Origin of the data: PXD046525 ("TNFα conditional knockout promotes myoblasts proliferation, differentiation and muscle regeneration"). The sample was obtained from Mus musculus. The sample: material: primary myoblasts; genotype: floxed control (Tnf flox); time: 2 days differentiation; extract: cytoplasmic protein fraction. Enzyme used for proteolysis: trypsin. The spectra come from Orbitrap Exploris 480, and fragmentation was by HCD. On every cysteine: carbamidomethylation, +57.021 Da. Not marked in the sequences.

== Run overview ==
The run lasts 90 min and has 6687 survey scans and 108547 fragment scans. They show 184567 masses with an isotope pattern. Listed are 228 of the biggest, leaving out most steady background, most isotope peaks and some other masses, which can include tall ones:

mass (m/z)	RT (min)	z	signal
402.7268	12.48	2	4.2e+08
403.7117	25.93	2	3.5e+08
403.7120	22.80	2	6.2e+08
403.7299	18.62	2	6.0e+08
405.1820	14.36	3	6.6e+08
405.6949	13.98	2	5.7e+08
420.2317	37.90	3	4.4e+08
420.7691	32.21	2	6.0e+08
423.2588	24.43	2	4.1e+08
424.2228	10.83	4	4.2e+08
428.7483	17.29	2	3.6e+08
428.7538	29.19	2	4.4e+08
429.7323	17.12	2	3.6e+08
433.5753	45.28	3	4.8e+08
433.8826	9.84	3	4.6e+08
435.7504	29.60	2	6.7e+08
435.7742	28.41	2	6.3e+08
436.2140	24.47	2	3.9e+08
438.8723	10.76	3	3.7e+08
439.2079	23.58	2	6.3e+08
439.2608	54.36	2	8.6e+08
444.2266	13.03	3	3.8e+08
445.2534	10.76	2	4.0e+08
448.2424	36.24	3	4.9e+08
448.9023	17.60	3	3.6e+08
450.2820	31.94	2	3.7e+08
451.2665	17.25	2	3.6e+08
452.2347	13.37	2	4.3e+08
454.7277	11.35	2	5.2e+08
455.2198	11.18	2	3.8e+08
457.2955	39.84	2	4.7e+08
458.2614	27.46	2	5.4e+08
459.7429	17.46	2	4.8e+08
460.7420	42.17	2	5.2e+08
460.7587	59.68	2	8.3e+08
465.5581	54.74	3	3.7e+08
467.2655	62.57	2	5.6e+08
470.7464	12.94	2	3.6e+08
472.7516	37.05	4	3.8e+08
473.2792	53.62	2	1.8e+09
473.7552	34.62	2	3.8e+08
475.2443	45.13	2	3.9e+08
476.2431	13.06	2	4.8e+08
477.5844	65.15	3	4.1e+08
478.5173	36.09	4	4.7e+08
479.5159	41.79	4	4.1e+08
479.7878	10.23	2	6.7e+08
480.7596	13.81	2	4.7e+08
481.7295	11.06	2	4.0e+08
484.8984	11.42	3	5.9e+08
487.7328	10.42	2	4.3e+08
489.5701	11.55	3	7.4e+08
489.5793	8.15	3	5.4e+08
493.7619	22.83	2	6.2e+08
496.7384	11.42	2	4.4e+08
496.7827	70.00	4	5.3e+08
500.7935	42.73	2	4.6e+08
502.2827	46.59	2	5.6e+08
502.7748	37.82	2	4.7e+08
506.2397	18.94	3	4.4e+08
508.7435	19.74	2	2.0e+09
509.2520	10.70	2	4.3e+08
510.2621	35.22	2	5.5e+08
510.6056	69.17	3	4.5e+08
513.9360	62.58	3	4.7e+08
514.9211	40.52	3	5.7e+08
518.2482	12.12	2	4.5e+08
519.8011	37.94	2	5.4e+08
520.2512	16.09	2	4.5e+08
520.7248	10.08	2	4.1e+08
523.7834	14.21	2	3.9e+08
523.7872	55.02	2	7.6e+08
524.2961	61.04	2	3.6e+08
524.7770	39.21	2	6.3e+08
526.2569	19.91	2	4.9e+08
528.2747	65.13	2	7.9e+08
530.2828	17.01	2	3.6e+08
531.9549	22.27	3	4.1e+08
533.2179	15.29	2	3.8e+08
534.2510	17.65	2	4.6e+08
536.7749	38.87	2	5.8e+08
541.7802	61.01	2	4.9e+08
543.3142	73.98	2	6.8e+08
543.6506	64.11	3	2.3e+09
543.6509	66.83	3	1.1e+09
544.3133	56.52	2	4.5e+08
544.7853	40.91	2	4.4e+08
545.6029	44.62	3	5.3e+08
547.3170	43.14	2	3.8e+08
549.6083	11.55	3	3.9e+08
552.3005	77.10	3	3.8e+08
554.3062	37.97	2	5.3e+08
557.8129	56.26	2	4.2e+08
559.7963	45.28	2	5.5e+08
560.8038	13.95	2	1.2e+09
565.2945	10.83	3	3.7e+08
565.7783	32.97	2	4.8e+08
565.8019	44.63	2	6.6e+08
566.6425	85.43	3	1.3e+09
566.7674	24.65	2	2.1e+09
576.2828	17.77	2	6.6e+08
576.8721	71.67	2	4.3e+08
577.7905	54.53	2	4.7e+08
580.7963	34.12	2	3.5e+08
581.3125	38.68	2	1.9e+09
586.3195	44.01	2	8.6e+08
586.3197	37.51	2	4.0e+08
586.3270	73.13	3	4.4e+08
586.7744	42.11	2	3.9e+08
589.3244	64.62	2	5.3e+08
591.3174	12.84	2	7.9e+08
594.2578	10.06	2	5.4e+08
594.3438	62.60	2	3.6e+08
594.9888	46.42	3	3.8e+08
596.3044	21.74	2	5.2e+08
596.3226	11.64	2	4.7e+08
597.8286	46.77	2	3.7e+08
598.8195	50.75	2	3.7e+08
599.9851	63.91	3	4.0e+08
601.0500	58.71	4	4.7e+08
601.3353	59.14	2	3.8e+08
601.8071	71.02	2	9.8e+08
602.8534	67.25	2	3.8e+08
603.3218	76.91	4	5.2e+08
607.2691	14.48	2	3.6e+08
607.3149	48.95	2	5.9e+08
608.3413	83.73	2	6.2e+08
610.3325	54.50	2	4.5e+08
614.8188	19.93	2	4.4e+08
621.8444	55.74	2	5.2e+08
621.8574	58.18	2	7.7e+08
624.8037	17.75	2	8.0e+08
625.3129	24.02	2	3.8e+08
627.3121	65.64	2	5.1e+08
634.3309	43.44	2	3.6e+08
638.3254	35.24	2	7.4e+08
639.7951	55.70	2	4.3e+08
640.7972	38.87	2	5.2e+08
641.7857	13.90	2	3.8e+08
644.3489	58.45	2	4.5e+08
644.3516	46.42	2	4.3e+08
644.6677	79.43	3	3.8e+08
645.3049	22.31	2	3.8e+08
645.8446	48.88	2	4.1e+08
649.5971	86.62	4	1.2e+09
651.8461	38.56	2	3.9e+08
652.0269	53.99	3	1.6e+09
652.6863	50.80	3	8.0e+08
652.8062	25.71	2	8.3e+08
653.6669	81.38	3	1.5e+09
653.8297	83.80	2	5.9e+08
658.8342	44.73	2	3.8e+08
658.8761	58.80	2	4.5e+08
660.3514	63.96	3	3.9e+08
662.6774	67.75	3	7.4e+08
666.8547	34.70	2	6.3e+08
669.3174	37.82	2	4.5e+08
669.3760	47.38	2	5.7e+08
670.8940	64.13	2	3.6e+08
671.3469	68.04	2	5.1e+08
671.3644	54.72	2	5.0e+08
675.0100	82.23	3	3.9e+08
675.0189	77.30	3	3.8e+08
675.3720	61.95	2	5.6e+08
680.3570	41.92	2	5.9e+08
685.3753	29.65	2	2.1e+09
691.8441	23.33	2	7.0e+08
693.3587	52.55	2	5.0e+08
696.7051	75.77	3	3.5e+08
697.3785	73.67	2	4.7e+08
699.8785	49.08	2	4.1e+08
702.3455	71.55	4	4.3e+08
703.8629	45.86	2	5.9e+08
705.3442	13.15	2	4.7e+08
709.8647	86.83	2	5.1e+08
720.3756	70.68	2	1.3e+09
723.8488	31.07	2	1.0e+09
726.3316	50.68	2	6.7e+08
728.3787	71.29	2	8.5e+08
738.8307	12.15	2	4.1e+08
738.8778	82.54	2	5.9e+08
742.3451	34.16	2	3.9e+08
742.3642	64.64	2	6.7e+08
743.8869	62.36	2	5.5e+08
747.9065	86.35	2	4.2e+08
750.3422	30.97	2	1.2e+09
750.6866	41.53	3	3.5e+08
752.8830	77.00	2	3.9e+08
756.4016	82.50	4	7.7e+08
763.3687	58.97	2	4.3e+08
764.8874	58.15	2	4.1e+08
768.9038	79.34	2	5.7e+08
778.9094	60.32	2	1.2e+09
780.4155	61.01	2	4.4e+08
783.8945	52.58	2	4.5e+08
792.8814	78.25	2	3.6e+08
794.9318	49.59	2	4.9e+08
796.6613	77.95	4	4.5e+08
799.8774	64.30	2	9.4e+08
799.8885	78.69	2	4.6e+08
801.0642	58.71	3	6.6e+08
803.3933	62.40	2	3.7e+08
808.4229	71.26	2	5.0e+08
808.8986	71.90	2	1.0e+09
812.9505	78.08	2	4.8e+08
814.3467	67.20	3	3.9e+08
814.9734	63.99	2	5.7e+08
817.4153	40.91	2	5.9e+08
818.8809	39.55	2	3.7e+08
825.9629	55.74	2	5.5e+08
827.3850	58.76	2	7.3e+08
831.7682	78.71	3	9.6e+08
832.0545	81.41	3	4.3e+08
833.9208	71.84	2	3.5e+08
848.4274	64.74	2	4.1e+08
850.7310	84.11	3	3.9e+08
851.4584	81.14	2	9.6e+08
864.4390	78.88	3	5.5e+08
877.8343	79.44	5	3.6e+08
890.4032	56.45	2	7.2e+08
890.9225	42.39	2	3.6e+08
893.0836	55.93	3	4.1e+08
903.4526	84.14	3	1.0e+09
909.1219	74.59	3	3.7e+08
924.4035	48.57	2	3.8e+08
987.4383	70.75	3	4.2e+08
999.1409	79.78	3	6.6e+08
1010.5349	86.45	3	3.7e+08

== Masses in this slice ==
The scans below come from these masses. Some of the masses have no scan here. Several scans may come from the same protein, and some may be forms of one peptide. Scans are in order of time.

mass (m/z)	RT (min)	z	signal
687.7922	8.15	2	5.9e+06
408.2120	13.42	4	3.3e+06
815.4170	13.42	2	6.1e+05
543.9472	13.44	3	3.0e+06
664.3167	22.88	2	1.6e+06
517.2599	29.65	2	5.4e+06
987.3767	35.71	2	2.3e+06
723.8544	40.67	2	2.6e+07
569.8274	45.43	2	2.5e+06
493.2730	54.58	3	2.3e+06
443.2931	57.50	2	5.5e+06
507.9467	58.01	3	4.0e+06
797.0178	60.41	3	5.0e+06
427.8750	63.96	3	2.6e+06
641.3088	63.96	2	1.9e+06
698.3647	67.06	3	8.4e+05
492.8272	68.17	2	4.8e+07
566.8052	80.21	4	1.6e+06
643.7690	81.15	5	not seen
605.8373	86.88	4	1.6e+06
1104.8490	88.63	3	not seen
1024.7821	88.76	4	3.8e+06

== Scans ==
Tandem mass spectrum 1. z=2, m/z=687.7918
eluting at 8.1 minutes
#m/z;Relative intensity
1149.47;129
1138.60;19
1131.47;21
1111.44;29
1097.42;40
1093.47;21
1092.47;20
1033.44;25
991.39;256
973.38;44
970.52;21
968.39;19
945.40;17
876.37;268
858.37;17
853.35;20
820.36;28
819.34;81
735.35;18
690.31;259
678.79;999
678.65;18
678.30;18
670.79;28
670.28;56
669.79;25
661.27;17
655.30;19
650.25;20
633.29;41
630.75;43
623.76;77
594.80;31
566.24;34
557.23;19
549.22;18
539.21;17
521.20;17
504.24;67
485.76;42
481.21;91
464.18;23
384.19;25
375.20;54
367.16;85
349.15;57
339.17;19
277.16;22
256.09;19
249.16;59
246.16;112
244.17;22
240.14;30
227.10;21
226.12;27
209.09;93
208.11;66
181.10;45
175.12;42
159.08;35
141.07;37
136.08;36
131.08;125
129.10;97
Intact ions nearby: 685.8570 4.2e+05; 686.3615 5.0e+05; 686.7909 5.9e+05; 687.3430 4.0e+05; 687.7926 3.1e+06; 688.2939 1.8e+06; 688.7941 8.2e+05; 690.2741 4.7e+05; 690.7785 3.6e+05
Rank 1: QPGTN[+0.9840]GEGEEEAR [confident]
Protein: Rabankyrin-5 (Ankfy1, Q810B6)
Peak assignments:
* 678.79 = precursor-H2O^2
* 876.37 = y8
* 690.31 = y6
* 991.39 = y9
* 1149.47 = y11
* 131.08 = GT-CO internal
* 246.16 = y2
* 209.09 = b2-NH3
* 481.21 = b5-H2O
* 367.16 = b4-NH3
* 819.34 = y7
* 623.76 = y12^2
* 504.24 = y4
* 208.11 = b2-H2O
* 375.20 = y3
* 973.38 = y9-H2O
* 175.12 = y1
* 633.29 = y5
* 141.07 = GT-H2O internal
* 159.08 = GT internal
* 566.24 = y11-H2O^2
* 226.12 = b2
* 384.19 = b4
* 1131.47 = y11-H2O
* 858.37 = y8-H2O
* 539.21 = b6-NH3

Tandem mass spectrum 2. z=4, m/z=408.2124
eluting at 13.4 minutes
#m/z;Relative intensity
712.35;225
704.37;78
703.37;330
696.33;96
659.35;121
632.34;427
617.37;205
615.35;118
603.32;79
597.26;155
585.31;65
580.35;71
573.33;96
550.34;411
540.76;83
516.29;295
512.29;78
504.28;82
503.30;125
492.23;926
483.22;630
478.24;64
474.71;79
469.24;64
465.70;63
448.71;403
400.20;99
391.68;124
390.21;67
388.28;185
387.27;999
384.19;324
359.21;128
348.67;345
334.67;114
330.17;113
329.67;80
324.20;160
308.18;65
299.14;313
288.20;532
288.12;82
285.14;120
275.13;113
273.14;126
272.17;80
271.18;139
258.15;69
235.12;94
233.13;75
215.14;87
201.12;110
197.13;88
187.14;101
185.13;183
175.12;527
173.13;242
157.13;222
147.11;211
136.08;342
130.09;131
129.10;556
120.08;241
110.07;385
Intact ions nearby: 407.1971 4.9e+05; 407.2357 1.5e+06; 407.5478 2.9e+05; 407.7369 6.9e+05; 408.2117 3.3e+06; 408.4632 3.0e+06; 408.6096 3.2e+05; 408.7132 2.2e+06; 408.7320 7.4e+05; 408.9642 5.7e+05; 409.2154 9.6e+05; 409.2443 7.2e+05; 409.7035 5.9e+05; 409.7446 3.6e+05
Rank 1: HHGQHVAESPYVLR [confident]
Protein: Protein O-glucosyltransferase 2 (Poglut2, Q9JHP7)
Peak assignments:
* 387.27 = y3
* 492.23 = b9^2
* 483.22 = b9-H2O^2
* 288.20 = y2
* 175.12 = y1
* 550.34 = y4
* 448.71 = b8^2
* 110.07 = H immonium
* 348.67 = b6^2
* 136.08 = Y immonium
* 384.19 = b7^2
* 299.14 = b5^2
* 324.20 = y5^2
* 597.26 = b5
* 271.18 = y2-NH3
* 275.13 = b2
* 696.33 = b6
* 540.76 = b10^2
* 288.12 = AES internal

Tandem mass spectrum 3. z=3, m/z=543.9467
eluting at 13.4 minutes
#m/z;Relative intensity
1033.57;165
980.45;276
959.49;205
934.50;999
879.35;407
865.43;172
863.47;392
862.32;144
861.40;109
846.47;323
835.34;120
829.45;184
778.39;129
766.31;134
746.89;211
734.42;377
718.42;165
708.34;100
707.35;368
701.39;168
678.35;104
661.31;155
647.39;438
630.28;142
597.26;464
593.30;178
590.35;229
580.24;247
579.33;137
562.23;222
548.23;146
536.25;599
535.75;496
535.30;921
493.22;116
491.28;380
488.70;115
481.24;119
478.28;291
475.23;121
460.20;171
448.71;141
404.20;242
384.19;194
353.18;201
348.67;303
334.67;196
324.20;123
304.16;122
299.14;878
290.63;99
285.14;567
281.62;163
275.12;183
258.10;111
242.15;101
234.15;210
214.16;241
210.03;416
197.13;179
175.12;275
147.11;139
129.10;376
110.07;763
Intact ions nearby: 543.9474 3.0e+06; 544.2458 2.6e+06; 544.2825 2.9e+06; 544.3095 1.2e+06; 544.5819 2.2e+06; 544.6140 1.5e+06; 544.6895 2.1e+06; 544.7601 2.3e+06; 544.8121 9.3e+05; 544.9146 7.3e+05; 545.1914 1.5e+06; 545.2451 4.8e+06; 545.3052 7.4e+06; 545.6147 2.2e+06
The same neutral mass as scan 2, at another charge and at about the same time. Shared peaks include that scan's b2, b5, b5^2, b6^2, b7^2, b8^2, y1 and y5^2.
Rank 1: HHGQHVAESPYVLR [confident]
Protein: Protein O-glucosyltransferase 2 (Poglut2, Q9JHP7)
Peak assignments:
* 934.50 = y8
* 299.14 = b5^2
* 110.07 = H immonium
* 597.26 = b5
* 647.39 = y5
* 863.47 = y7
* 734.42 = y6
* 348.67 = b6^2
* 175.12 = y1
* 580.24 = b5-NH3
* 746.89 = y13^2
* 384.19 = b7^2
* 275.12 = b2
* 460.20 = b4
* 1033.57 = y9
* 448.71 = b8^2
* 324.20 = y5^2
* 678.35 = y12^2
* 290.63 = b5-NH3^2
Likely interfering peptide: HSGPNSADSANDGFVR, 3+, precursor 544.25. Ions: y4 478.28, b5 493.22, y5 593.30, y6 707.35, b8 766.31, y7 778.39, y9 980.45

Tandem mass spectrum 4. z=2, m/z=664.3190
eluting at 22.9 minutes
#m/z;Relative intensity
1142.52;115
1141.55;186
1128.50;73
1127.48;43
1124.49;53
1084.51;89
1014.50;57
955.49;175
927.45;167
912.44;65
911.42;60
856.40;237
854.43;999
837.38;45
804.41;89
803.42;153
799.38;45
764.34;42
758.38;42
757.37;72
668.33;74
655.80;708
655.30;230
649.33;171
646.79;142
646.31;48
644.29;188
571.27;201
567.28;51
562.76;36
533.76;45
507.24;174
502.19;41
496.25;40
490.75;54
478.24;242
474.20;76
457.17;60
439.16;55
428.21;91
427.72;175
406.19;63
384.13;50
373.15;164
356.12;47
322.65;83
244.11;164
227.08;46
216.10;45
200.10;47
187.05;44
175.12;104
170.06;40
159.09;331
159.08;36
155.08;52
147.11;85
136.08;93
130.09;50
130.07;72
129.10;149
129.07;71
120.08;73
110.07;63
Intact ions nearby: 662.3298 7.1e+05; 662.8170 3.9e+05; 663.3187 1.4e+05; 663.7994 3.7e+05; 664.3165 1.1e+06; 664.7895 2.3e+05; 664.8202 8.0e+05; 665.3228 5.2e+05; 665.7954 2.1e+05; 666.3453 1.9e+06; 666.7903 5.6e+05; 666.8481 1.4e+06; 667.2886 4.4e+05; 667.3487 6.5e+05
Rank 1: WGETPLHTACR [probable]
Protein: Rabankyrin-5 (Ankfy1, Q810B6)
Peak assignments:
* 854.43 = y7
* 655.80 = precursor-NH3^2
* 159.09 = W immonium
* 478.24 = y8^2
* 655.30 = precursor-H2O^2
* 571.27 = y10^2
* 644.29 = y5
* 1141.55 = y10
* 427.72 = y7^2
* 955.49 = y8
* 507.24 = y4
* 373.15 = b3
* 244.11 = b2
* 175.12 = y1
* 1084.51 = y9
* 322.65 = y5^2
* 474.20 = b4
* 757.37 = y6
* 406.19 = y3
* 110.07 = H immonium
* 533.76 = y9-H2O^2
* 562.76 = y10-NH3^2

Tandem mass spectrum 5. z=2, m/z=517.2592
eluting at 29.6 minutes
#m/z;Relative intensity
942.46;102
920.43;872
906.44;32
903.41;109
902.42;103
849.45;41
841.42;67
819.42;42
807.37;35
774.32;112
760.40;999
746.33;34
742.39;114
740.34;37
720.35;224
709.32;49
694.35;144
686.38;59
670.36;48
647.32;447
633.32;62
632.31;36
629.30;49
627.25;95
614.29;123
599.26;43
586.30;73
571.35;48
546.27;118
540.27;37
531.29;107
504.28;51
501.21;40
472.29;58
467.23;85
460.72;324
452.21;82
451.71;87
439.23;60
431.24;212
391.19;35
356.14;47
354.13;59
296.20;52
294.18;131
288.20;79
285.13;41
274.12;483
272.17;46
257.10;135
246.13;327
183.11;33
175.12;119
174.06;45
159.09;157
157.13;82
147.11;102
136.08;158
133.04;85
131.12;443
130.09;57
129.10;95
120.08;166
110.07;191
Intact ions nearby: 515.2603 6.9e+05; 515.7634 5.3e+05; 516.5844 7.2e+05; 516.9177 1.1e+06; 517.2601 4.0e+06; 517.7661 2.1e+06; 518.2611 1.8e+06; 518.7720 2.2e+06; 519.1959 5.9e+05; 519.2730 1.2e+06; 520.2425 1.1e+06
Rank 1: ICLTDHFK [confident]
Protein: Ubiquitin-fold modifier-conjugating enzyme 1 (Ufc1, Q9CR09)
Peak assignments:
* 760.40 = y6
* 920.43 = y7
* 274.12 = b2
* 647.32 = y5
* 246.13 = a2
* 460.72 = y7^2
* 431.24 = y3
* 110.07 = H immonium
* 120.08 = F immonium
* 294.18 = y2
* 546.27 = y4
* 742.39 = y6-H2O
* 903.41 = y7-NH3
* 902.42 = y7-H2O
* 147.11 = y1
* 129.10 = y1-H2O
* 451.71 = y7-H2O^2
* 467.23 = LTDH internal
* 133.04 = C(cam) immonium
* 452.21 = y7-NH3^2
* 130.09 = y1-NH3
* 629.30 = y5-H2O
* 285.13 = HF internal
* 501.21 = TDHF internal
* 740.34 = b6

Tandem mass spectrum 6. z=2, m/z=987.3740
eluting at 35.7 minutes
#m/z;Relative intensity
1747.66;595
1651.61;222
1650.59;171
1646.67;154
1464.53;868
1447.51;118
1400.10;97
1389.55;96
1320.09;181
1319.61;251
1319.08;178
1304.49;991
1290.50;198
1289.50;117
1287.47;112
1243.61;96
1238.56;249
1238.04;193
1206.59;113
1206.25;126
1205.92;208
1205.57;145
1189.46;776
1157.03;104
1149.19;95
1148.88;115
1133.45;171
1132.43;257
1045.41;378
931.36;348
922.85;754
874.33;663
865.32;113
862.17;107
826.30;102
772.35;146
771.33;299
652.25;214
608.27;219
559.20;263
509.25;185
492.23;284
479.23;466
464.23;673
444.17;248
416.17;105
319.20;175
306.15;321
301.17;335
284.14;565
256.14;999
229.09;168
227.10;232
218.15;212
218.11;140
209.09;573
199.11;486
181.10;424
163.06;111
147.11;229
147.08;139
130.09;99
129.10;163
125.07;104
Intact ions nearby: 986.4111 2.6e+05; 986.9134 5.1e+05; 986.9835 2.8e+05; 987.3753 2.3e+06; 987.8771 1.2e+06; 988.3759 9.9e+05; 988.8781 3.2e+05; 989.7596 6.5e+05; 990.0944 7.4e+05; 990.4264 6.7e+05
Rank 1: EPPWCDGSNCYECTAK [confident]
Protein: Rabankyrin-5 (Ankfy1, Q810B6)
Peak assignments:
* 256.14 = PW-CO internal
* 1304.49 = y11
* 1464.53 = y12
* 1189.46 = y10
* 922.85 = y15^2
* 874.33 = y14^2
* 1747.66 = y14
* 209.09 = b2-H2O
* 284.14 = PW internal
* 199.11 = a2
* 479.23 = y4
* 1045.41 = y8
* 931.36 = y7
* 306.15 = b3-H2O
* 771.33 = y6
* 492.23 = b4-H2O
* 559.20 = PWCD internal
* 1132.43 = y9
* 444.17 = PWC internal
* 227.10 = b2
* 147.11 = y1
* 608.27 = y5
* 652.25 = b5-H2O
* 218.15 = y2
* 319.20 = y3
* 1650.59 = y13
* 129.10 = y1-H2O
* 865.32 = y14-H2O^2
* 1287.47 = y11-NH3
* 130.09 = y1-NH3

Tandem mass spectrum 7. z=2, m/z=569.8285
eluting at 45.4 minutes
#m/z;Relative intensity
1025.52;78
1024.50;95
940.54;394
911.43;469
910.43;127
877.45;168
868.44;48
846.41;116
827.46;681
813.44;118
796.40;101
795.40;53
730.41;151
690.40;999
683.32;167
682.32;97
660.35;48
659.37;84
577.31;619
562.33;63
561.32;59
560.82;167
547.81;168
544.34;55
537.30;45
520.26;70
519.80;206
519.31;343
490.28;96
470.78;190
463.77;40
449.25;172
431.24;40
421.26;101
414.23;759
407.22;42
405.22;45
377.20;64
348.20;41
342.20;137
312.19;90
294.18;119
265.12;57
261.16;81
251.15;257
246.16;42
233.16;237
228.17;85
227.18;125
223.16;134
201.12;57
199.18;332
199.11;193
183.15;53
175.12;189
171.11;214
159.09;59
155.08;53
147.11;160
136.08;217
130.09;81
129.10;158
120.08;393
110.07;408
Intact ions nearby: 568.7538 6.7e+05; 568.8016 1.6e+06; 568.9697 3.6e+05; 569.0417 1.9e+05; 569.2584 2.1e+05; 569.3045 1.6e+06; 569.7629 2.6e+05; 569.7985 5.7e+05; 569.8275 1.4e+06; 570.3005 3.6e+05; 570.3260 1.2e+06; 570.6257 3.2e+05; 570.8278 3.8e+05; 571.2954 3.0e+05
Rank 1: TPLHLSIMAR [probable]
Protein: Rabankyrin-5 (Ankfy1, Q810B6)
Peak assignments:
* 690.40 = y6
* 414.23 = y7^2
* 827.46 = y7
* 577.31 = y5
* 110.07 = H immonium
* 940.54 = y8
* 251.15 = LH internal
* 171.11 = a2
* 199.11 = b2
* 470.78 = y8^2
* 175.12 = y1
* 449.25 = b4
* 560.82 = precursor-H2O^2
* 223.16 = LH-CO internal
* 294.18 = b3-H2O
* 421.26 = a4
* 490.28 = y4
* 312.19 = b3
* 377.20 = y3
* 562.33 = b5
* 561.32 = precursor-NH3^2
* 201.12 = LS internal
* 405.22 = y7-H2O^2
* 246.16 = y2
* 348.20 = PLH internal
* 431.24 = b4-H2O
Likely interfering peptide: LLDLYASGER, 2+, precursor 568.80. Ions: b2 227.18, b3 342.20, y6 682.32, y7 795.40, y8 910.43

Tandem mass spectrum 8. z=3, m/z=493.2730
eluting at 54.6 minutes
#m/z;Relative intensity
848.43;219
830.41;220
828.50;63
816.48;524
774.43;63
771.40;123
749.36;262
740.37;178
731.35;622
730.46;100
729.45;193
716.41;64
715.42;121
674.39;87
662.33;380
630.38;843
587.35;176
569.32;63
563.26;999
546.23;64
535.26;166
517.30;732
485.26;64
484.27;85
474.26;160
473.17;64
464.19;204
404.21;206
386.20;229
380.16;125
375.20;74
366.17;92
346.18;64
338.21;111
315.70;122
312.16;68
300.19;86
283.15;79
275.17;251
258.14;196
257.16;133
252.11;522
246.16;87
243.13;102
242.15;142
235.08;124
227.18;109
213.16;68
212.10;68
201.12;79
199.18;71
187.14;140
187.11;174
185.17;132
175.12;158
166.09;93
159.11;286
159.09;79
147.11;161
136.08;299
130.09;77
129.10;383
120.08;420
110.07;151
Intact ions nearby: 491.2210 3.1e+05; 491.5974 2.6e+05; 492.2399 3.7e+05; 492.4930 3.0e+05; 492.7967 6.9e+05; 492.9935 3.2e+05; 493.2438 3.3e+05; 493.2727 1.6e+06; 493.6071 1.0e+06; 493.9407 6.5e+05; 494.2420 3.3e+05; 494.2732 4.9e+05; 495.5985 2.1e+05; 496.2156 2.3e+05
Rank 1: NHPDVVSVILEQK [confident]
Protein: Rabankyrin-5 (Ankfy1, Q810B6)
Peak assignments:
* 563.26 = b5
* 630.38 = y5
* 517.30 = y4
* 731.35 = b7-H2O
* 816.48 = y7
* 252.11 = b2
* 129.10 = y1-H2O
* 662.33 = b6
* 159.11 = VS-CO internal
* 749.36 = b7
* 275.17 = y2
* 386.20 = y3-H2O
* 830.41 = b8-H2O
* 848.43 = b8
* 404.21 = y3
* 464.19 = b4
* 258.14 = y2-NH3
* 729.45 = y6
* 187.11 = VS internal
* 535.26 = a5
* 147.11 = y1
* 110.07 = H immonium
* 257.16 = y2-H2O
* 185.17 = VI-CO internal
* 235.08 = b2-NH3
* 315.70 = y5^2
* 227.18 = IL internal
* 243.13 = LE internal
* 366.17 = b7-H2O^2
* 300.19 = SVI internal
* 130.09 = y1-NH3
* 199.18 = IL-CO internal
* 312.16 = PDV internal
* 213.16 = VI internal
* 546.23 = b5-NH3

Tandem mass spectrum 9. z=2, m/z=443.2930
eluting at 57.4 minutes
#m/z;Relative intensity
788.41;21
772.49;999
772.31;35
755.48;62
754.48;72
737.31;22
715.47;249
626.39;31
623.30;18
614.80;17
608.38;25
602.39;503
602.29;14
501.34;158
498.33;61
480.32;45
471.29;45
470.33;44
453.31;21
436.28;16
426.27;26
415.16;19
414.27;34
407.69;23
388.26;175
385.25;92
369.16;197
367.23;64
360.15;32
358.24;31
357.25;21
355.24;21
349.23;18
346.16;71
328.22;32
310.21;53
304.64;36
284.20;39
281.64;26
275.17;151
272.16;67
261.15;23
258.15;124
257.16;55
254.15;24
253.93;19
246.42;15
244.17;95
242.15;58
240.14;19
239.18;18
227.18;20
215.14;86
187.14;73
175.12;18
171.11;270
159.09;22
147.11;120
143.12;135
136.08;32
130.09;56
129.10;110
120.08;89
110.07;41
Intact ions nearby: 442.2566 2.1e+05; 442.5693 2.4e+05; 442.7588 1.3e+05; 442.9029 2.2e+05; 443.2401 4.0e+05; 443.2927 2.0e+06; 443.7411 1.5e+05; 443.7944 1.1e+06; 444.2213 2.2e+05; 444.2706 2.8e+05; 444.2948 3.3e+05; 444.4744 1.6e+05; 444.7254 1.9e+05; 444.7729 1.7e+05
Rank 1: LGLTLLQK [confident]
Protein: Lactoylglutathione lyase (Glo1, Q9CPU0)
Peak assignments:
* 772.49 = y7
* 602.39 = y5
* 171.11 = b2
* 715.47 = y6
* 388.26 = y3
* 501.34 = y4
* 275.17 = y2
* 143.12 = a2
* 258.15 = y2-NH3
* 147.11 = y1
* 129.10 = y1-H2O
* 385.25 = b4
* 215.14 = LT internal
* 187.14 = LT-CO internal
* 754.48 = y7-H2O
* 272.16 = GLT internal
* 367.23 = b4-H2O
* 498.33 = b5
* 242.15 = LQ internal
* 130.09 = y1-NH3
* 257.16 = y2-H2O
* 310.21 = LTL-H2O internal
* 480.32 = b5-H2O
* 470.33 = a5
* 284.20 = b3
* 328.22 = LTL internal
* 358.24 = y6^2
* 254.15 = GLT-H2O internal
* 355.24 = LLQ internal
* 357.25 = a4
* 227.18 = LL internal
* 349.23 = y6-H2O^2

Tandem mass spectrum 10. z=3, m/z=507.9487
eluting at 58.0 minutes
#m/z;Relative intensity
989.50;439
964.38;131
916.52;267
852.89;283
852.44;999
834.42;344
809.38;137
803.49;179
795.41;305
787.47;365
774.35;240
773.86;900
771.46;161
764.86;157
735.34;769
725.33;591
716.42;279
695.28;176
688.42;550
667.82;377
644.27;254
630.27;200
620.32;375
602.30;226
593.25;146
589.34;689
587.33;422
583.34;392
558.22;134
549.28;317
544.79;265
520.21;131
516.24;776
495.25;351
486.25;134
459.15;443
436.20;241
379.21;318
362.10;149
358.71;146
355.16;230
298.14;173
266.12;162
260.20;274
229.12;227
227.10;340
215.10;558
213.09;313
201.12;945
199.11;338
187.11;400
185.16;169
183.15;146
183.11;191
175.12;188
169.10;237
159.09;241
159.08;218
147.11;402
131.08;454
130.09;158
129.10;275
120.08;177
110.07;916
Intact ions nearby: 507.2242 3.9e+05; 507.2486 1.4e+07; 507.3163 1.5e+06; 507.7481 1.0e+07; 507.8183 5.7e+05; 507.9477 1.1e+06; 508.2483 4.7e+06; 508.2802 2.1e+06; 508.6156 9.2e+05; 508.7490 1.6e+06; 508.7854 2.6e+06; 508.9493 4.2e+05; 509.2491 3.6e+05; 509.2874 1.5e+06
Rank 1: HQLPLVVDAICTR [probable]
Protein: Rabankyrin-5 (Ankfy1, Q810B6)
Peak assignments:
* 110.07 = H immonium
* 735.34 = y6
* 589.34 = b5
* 688.42 = b6
* 620.32 = y5
* 787.47 = b7
* 834.42 = y7
* 379.21 = b3
* 549.28 = y4
* 436.20 = y3
* 602.30 = y5-H2O
* 175.12 = y1
* 266.12 = b2

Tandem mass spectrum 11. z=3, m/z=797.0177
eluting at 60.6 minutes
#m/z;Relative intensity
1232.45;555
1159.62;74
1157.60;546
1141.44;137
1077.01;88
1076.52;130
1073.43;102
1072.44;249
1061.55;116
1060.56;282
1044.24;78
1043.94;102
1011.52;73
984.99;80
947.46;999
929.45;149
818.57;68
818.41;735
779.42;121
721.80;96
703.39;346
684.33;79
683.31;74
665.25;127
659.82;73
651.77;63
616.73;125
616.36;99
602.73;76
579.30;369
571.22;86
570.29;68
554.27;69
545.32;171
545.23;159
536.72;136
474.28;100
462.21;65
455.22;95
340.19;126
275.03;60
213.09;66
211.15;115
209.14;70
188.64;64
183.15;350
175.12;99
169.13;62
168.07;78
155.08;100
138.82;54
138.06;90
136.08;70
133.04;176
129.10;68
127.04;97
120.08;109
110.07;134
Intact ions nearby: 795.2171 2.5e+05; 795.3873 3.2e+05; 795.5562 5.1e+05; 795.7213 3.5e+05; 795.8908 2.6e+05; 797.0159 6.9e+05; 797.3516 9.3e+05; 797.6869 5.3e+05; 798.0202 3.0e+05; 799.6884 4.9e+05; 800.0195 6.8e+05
Rank 1: GPVYHENCDCPLEDSAAWLR [confident]
Protein: Protein O-glucosyltransferase 2 (Poglut2, Q9JHP7)
Peak assignments:
* 947.46 = y8
* 818.41 = y7
* 1232.45 = b10
* 1157.60 = y10
* 579.30 = y10^2
* 183.15 = PL-CO internal
* 703.39 = y6
* 133.04 = C(cam) immonium
* 545.32 = y4
* 929.45 = y8-H2O
* 536.72 = b9^2
* 110.07 = H immonium
* 665.25 = b11^2
* 616.73 = b10^2
* 211.15 = PL internal
* 474.28 = y3
* 155.08 = b2
* 175.12 = y1
* 616.36 = y5
* 721.80 = b12^2
* 455.22 = PLED internal
* 683.31 = b6
* 136.08 = Y immonium
* 554.27 = b5
* 570.29 = y10-H2O^2

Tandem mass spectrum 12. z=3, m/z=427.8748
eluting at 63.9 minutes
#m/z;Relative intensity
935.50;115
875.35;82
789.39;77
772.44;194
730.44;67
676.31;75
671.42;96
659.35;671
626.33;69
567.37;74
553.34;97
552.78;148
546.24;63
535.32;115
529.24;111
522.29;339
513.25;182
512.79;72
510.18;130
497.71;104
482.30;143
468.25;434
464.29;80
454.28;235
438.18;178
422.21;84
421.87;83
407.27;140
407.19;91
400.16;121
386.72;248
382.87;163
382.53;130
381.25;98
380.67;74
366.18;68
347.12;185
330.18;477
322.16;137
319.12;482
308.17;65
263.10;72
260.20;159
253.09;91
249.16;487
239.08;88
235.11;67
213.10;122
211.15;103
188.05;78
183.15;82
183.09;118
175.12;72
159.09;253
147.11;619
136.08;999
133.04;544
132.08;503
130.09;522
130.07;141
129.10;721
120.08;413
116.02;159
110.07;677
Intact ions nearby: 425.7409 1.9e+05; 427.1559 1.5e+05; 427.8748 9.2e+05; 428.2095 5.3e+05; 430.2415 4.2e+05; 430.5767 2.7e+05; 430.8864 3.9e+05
Rank 1: CWYIHDFLK [confident]
Protein: Ubiquitin-fold modifier-conjugating enzyme 1 (Ufc1, Q9CR09)
Peak assignments:
* 136.08 = Y immonium
* 129.10 = y1-H2O
* 110.07 = H immonium
* 659.35 = y5
* 147.11 = y1
* 133.04 = a1
* 130.09 = y1-NH3
* 319.12 = a2
* 330.18 = y5^2
* 468.25 = y7^2
* 120.08 = F immonium
* 522.29 = y4
* 159.09 = W immonium
* 386.72 = y6^2
* 772.44 = y6
* 347.12 = b2
* 513.25 = IHDF internal
* 438.18 = b6^2
* 260.20 = y2
* 552.78 = y8-NH3^2
* 407.27 = y3
* 510.18 = b3
* 400.16 = HDF internal
* 935.50 = y7
* 529.24 = YIHD internal
* 253.09 = HD internal
* 422.21 = precursor-H2O^3 M+1
* 421.87 = precursor-H2O^3
* 875.35 = b6
* 380.67 = b5^2
* 366.18 = IHD internal

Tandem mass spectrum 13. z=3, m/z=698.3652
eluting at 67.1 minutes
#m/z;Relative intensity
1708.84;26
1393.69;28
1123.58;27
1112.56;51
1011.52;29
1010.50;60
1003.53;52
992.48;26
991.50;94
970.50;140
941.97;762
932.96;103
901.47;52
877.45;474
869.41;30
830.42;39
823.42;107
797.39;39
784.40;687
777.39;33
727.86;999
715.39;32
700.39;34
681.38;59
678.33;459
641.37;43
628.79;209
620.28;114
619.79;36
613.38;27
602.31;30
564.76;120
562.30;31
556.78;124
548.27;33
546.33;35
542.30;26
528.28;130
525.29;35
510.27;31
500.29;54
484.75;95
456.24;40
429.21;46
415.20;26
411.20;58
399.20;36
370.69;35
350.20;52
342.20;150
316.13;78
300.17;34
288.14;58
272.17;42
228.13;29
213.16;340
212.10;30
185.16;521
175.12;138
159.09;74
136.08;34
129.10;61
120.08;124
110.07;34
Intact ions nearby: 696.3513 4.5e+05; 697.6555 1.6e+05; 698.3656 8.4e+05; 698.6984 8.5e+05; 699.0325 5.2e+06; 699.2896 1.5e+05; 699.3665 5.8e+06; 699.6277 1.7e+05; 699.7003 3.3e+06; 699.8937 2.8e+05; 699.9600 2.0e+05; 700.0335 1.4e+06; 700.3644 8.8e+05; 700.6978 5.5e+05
Rank 1: LGVNNNQGVNIFNYQVATK [probable]
Protein: Rabankyrin-5 (Ankfy1, Q810B6)
Peak assignments:
* 970.50 = y8
* 120.08 = F immonium
* 823.42 = y7
* 129.10 = y1-H2O
* 1010.50 = b10
* 797.39 = b8
* 546.33 = y5
* 136.08 = Y immonium
* 1123.58 = b11
* 542.30 = y9^2

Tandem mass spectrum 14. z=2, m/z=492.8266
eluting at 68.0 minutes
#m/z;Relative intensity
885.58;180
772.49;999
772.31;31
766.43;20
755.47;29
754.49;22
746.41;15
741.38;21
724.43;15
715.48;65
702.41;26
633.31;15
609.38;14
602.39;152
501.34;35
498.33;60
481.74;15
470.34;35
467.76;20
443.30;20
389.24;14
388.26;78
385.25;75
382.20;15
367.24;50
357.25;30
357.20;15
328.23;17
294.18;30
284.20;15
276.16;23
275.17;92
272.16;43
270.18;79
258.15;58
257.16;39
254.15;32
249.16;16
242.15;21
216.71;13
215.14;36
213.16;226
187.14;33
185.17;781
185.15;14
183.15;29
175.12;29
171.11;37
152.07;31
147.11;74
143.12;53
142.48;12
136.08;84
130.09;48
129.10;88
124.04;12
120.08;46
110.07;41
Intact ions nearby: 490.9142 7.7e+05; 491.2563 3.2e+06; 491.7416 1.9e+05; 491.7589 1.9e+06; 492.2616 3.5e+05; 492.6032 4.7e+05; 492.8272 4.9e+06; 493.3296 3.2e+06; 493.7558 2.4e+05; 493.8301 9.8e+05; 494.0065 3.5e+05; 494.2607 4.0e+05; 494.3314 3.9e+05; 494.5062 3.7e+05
Compared with scan 9, this peptide measures about 99.07 Da heavier. Shared peaks include scan 9's y1, y2, y3, y4, y5, y6 and y7. Shifted by that mass: that scan's b2 to 270.18 (b3 here).
Rank 1: VLGLTLLQK [confident]
Protein: Lactoylglutathione lyase (Glo1, Q9CPU0)
Peak assignments:
* 772.49 = y7
* 185.17 = a2
* 213.16 = b2
* 885.58 = y8
* 602.39 = y5
* 275.17 = y2
* 129.10 = y1-H2O
* 270.18 = b3
* 388.26 = y3
* 385.25 = LGLT internal
* 147.11 = y1
* 715.48 = y6
* 258.15 = y2-NH3
* 143.12 = LG-CO internal
* 130.09 = y1-NH3
* 272.16 = GLT internal
* 257.16 = y2-H2O
* 171.11 = LG internal
* 215.14 = LT internal
* 501.34 = y4
* 187.14 = LT-CO internal
* 254.15 = GLT-H2O internal
* 755.47 = y7-NH3
* 754.49 = y7-H2O
* 242.15 = LQ internal
* 443.30 = y8^2
* 328.23 = LTL internal
* 284.20 = LGL internal

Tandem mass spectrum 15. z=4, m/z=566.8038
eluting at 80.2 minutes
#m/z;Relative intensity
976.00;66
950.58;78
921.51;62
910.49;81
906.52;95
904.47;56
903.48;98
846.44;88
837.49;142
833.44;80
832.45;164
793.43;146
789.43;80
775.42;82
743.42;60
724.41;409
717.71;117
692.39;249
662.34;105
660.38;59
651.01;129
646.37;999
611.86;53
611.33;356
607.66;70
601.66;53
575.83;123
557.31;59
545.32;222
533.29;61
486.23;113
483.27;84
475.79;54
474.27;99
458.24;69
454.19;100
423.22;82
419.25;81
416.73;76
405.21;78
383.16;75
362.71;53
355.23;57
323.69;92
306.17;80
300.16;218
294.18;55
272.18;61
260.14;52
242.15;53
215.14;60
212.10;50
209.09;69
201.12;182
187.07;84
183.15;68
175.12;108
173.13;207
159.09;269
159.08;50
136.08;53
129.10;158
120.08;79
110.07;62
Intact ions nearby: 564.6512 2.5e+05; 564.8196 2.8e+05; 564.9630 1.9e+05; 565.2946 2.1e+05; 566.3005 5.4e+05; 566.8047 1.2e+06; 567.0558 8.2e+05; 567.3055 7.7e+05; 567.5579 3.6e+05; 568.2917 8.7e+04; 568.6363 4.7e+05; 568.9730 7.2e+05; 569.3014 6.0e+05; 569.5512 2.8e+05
Rank 1: LSIMKDEPEAAELILHDALR [confident]
Protein: Tetratricopeptide repeat protein 19, mitochondrial (Ttc19, Q8CC21)
Peak assignments:
* 724.41 = y6
* 611.33 = y5
* 300.16 = DAL internal
* 173.13 = a2
* 201.12 = b2
* 837.49 = y7
* 651.01 = y17^3
* 575.83 = y10^2
* 717.71 = y19^3
* 175.12 = y1
* 474.27 = y4
* 846.44 = y15^2
* 483.27 = y13^3
* 419.25 = y7^2
* 910.49 = y16^2
* 306.17 = y5^2
* 950.58 = y8
* 976.00 = y17^2
* 110.07 = H immonium
* 475.79 = y8^2
* 362.71 = y6^2

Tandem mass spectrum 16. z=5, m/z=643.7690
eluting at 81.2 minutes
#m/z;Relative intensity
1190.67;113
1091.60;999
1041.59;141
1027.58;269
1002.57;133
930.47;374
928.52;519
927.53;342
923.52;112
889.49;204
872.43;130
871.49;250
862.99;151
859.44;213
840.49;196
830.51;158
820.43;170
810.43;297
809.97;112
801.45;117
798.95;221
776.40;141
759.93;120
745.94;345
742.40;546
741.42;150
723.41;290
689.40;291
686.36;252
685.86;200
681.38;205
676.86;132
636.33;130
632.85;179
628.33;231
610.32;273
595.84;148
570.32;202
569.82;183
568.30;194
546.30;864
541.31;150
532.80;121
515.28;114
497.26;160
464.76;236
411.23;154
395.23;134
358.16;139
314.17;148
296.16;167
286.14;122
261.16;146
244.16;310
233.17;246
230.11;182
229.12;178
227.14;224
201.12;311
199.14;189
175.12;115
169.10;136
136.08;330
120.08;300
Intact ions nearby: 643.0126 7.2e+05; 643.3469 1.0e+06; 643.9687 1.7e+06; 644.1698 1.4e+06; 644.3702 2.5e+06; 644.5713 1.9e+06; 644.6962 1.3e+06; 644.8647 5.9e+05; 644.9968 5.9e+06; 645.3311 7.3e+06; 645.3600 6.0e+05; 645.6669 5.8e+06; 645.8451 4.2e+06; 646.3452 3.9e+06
Rank 1: TPVHVAISNQHSVIIQLLISHPNIELSVR [probable]
Protein: Rabankyrin-5 (Ankfy1, Q810B6)
Peak assignments:
* 742.40 = b14^2
* 745.94 = y13^2
* 927.53 = y8
* 689.40 = y12^2
* 686.36 = b13^2 M+1
* 871.49 = b24^3
* 798.95 = b15^2
* 685.86 = b13^2
* 632.85 = y11^2
* 862.99 = b16^2
* 676.86 = b13-H2O^2
* 636.33 = b12^2
* 532.80 = y9^2
* 801.45 = y14-NH3^2
* 175.12 = y1
* 515.28 = b10-H2O^2
* 809.97 = y14^2

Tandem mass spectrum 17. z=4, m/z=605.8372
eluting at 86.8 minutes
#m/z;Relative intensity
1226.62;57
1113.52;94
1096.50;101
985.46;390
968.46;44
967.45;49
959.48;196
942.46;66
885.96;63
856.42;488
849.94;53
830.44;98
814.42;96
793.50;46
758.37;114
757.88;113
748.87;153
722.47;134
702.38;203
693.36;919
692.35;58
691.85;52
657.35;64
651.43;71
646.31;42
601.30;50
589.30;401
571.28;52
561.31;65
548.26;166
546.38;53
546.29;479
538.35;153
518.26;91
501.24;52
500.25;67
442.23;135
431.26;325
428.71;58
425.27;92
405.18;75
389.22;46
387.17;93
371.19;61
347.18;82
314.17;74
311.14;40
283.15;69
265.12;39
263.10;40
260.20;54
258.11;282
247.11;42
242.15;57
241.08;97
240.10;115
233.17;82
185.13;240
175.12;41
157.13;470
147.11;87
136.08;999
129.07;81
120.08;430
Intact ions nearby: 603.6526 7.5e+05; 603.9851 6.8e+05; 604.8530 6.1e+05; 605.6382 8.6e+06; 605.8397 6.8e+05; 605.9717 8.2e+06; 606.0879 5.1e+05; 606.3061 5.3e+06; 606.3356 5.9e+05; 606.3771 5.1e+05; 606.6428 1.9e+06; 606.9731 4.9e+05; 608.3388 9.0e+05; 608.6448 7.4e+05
Rank 1: EINHPELHMVLSNLAAILIHR [probable]
Protein: Tetratricopeptide repeat protein 19, mitochondrial (Ttc19, Q8CC21)
Peak assignments:
* 748.87 = b13-H2O^2
* 538.35 = y4
* 722.47 = y6
* 758.37 = b13^2 M+1
* 757.88 = b13^2
* 814.42 = b14^2
* 425.27 = y3
* 651.43 = y5
* 657.35 = b11^2
* 692.35 = b12-NH3^2
* 849.94 = b15^2
* 691.85 = b12-H2O^2
* 793.50 = y7
* 175.12 = y1
Likely interfering peptide: ALEQFLQEYFDGNLK, 3+, precursor 605.64. Ions: y1 147.11, b2 185.13, b3 314.17, y4 431.26, b4 442.23, y5 546.29, b5 589.30, y6 693.36, b6 702.38, b7 830.44, y7 856.42, b8 959.48, y8 985.46, y9 1113.52

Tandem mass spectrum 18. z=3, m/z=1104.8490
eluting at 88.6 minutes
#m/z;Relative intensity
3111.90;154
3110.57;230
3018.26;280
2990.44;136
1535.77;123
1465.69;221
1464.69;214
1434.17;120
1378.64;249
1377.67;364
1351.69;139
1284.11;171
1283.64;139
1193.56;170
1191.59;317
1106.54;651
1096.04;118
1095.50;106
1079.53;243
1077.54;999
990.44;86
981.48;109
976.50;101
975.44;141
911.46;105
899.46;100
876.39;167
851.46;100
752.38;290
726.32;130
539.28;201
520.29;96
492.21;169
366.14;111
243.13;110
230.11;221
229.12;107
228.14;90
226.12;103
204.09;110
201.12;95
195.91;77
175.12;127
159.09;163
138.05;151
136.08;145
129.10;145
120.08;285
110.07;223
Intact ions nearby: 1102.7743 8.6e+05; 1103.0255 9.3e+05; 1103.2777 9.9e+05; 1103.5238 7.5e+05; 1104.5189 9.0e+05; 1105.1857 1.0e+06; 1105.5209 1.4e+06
Rank 1: SDSWSLANLSSTEEIDLSDANPEVTMTMLR [probable]
Protein: Rabankyrin-5 (Ankfy1, Q810B6)
Peak assignments:
* 1077.54 = y9
* 1377.67 = y12
* 1191.59 = y10
* 752.38 = y6
* 1378.64 = b13
* 1465.69 = y13 M+1
* 1464.69 = y13
* 539.28 = y9^2
* 159.09 = W immonium
* 175.12 = y1
* 851.46 = y7
* 520.29 = y4

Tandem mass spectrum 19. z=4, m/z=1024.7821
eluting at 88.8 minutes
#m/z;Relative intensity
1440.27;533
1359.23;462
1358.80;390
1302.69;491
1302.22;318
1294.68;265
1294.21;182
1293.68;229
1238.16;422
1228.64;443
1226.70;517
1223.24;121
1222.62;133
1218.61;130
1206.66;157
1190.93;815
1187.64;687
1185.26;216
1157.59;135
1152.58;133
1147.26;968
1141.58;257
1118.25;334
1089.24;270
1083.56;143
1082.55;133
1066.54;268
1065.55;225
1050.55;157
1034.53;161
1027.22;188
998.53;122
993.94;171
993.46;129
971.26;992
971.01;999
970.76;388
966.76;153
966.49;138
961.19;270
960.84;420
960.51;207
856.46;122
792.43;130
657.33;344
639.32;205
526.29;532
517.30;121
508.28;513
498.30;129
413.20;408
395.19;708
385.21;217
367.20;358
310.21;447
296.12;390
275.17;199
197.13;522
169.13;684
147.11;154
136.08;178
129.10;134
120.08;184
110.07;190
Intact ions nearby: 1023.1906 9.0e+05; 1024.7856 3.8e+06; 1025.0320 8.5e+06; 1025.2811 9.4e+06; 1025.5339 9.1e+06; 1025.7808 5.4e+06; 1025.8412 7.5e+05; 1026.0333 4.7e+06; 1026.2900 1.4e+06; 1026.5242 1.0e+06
Relative to scan 8, this peptide measures about 2618.30 Da heavier. Shared peaks include scan 8's y1, y2 and y4.
Rank 1: ESPVLMSSADSIYLQTPLHMAIAYNHPDVVSVILEQK [probable]
Protein: Rabankyrin-5 (Ankfy1, Q810B6)
Peak assignments:
* 971.01 = y35^4 M+1
* 971.26 = y35^4 M+2
* 1147.26 = y31^3
* 1190.93 = y32^3
* 395.19 = b4-H2O
* 1187.64 = y21^2
* 169.13 = PV-CO internal
* 1440.27 = y25^2
* 526.29 = b5
* 197.13 = PV internal
* 1226.70 = y11
* 508.28 = b5-H2O
* 310.21 = PVL internal
* 1238.16 = y22^2
* 960.84 = y25^3 M+1
* 413.20 = b4
* 296.12 = b3-H2O
* 970.76 = y35^4
* 657.33 = b6
* 1118.25 = y30^3
* 1089.24 = y29^3
* 1293.68 = y23-NH3^2
* 1065.55 = y28^3
* 385.21 = a4
* 960.51 = y25^3
* 639.32 = b6-H2O
* 275.17 = y2
* 110.07 = H immonium
* 1027.22 = y27^3
* 136.08 = Y immonium
* 147.11 = y1
* 129.10 = y1-H2O
* 498.30 = a5
* 856.46 = y15^2
* 517.30 = y4

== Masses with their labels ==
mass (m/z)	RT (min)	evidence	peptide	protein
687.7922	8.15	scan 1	QPGTN[+0.9840]GEGEEEAR	Ankfy1
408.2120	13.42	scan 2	HHGQHVAESPYVLR	Poglut2
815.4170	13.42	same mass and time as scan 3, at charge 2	HHGQHVAESPYVLR	Poglut2
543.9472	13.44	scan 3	HHGQHVAESPYVLR	Poglut2
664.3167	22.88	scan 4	WGETPLHTACR	Ankfy1
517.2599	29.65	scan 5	ICLTDHFK	Ufc1
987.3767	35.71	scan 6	EPPWCDGSNCYECTAK	Ankfy1
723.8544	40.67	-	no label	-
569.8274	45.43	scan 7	TPLHLSIMAR	Ankfy1
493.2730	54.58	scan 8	NHPDVVSVILEQK	Ankfy1
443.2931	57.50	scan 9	LGLTLLQK	Glo1
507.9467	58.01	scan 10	HQLPLVVDAICTR	Ankfy1
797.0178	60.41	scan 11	GPVYHENCDCPLEDSAAWLR	Poglut2
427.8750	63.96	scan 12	CWYIHDFLK	Ufc1
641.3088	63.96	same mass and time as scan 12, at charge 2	CWYIHDFLK	Ufc1
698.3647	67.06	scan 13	LGVNNNQGVNIFNYQVATK	Ankfy1
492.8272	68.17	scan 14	VLGLTLLQK	Glo1
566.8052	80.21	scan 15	LSIMKDEPEAAELILHDALR	Ttc19
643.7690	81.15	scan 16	TPVHVAISNQHSVIIQLLISHPNIELSVR	Ankfy1
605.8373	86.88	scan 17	EINHPELHMVLSNLAAILIHR	Ttc19
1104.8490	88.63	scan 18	SDSWSLANLSSTEEIDLSDANPEVTMTMLR	Ankfy1
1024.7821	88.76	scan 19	ESPVLMSSADSIYLQTPLHMAIAYNHPDVVSVILEQK	Ankfy1

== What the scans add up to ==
- Scans 1, 4, 6, 7, 8, 10, 13, 16, 18 and 19: 10 peptides of Rabankyrin-5 (Ankfy1, Q810B6). These scans cover residues 90-119, 369-378, 490-500, 530-566, 665-677, 756-768, 805-833, 1070-1088 and 1101-1116 of its 1169 residues.
- Scans 2, 3 and 11: 2 peptides of Protein O-glucosyltransferase 2 (Poglut2, Q9JHP7). These scans cover residues 116-149 of its 502 residues.
- Scans 5 and 12: 2 peptides of Ubiquitin-fold modifier-conjugating enzyme 1 (Ufc1, Q9CR09). These scans cover residues 69-77 and 115-122 of its 167 residues.
- Scans 9 and 14: 2 peptides of Lactoylglutathione lyase (Glo1, Q9CPU0). These scans cover residues 52-60 of its 184 residues.
- Scans 15 and 17: 2 peptides of Tetratricopeptide repeat protein 19, mitochondrial (Ttc19, Q8CC21). These scans cover residues 96-115 and 301-321 of its 365 residues.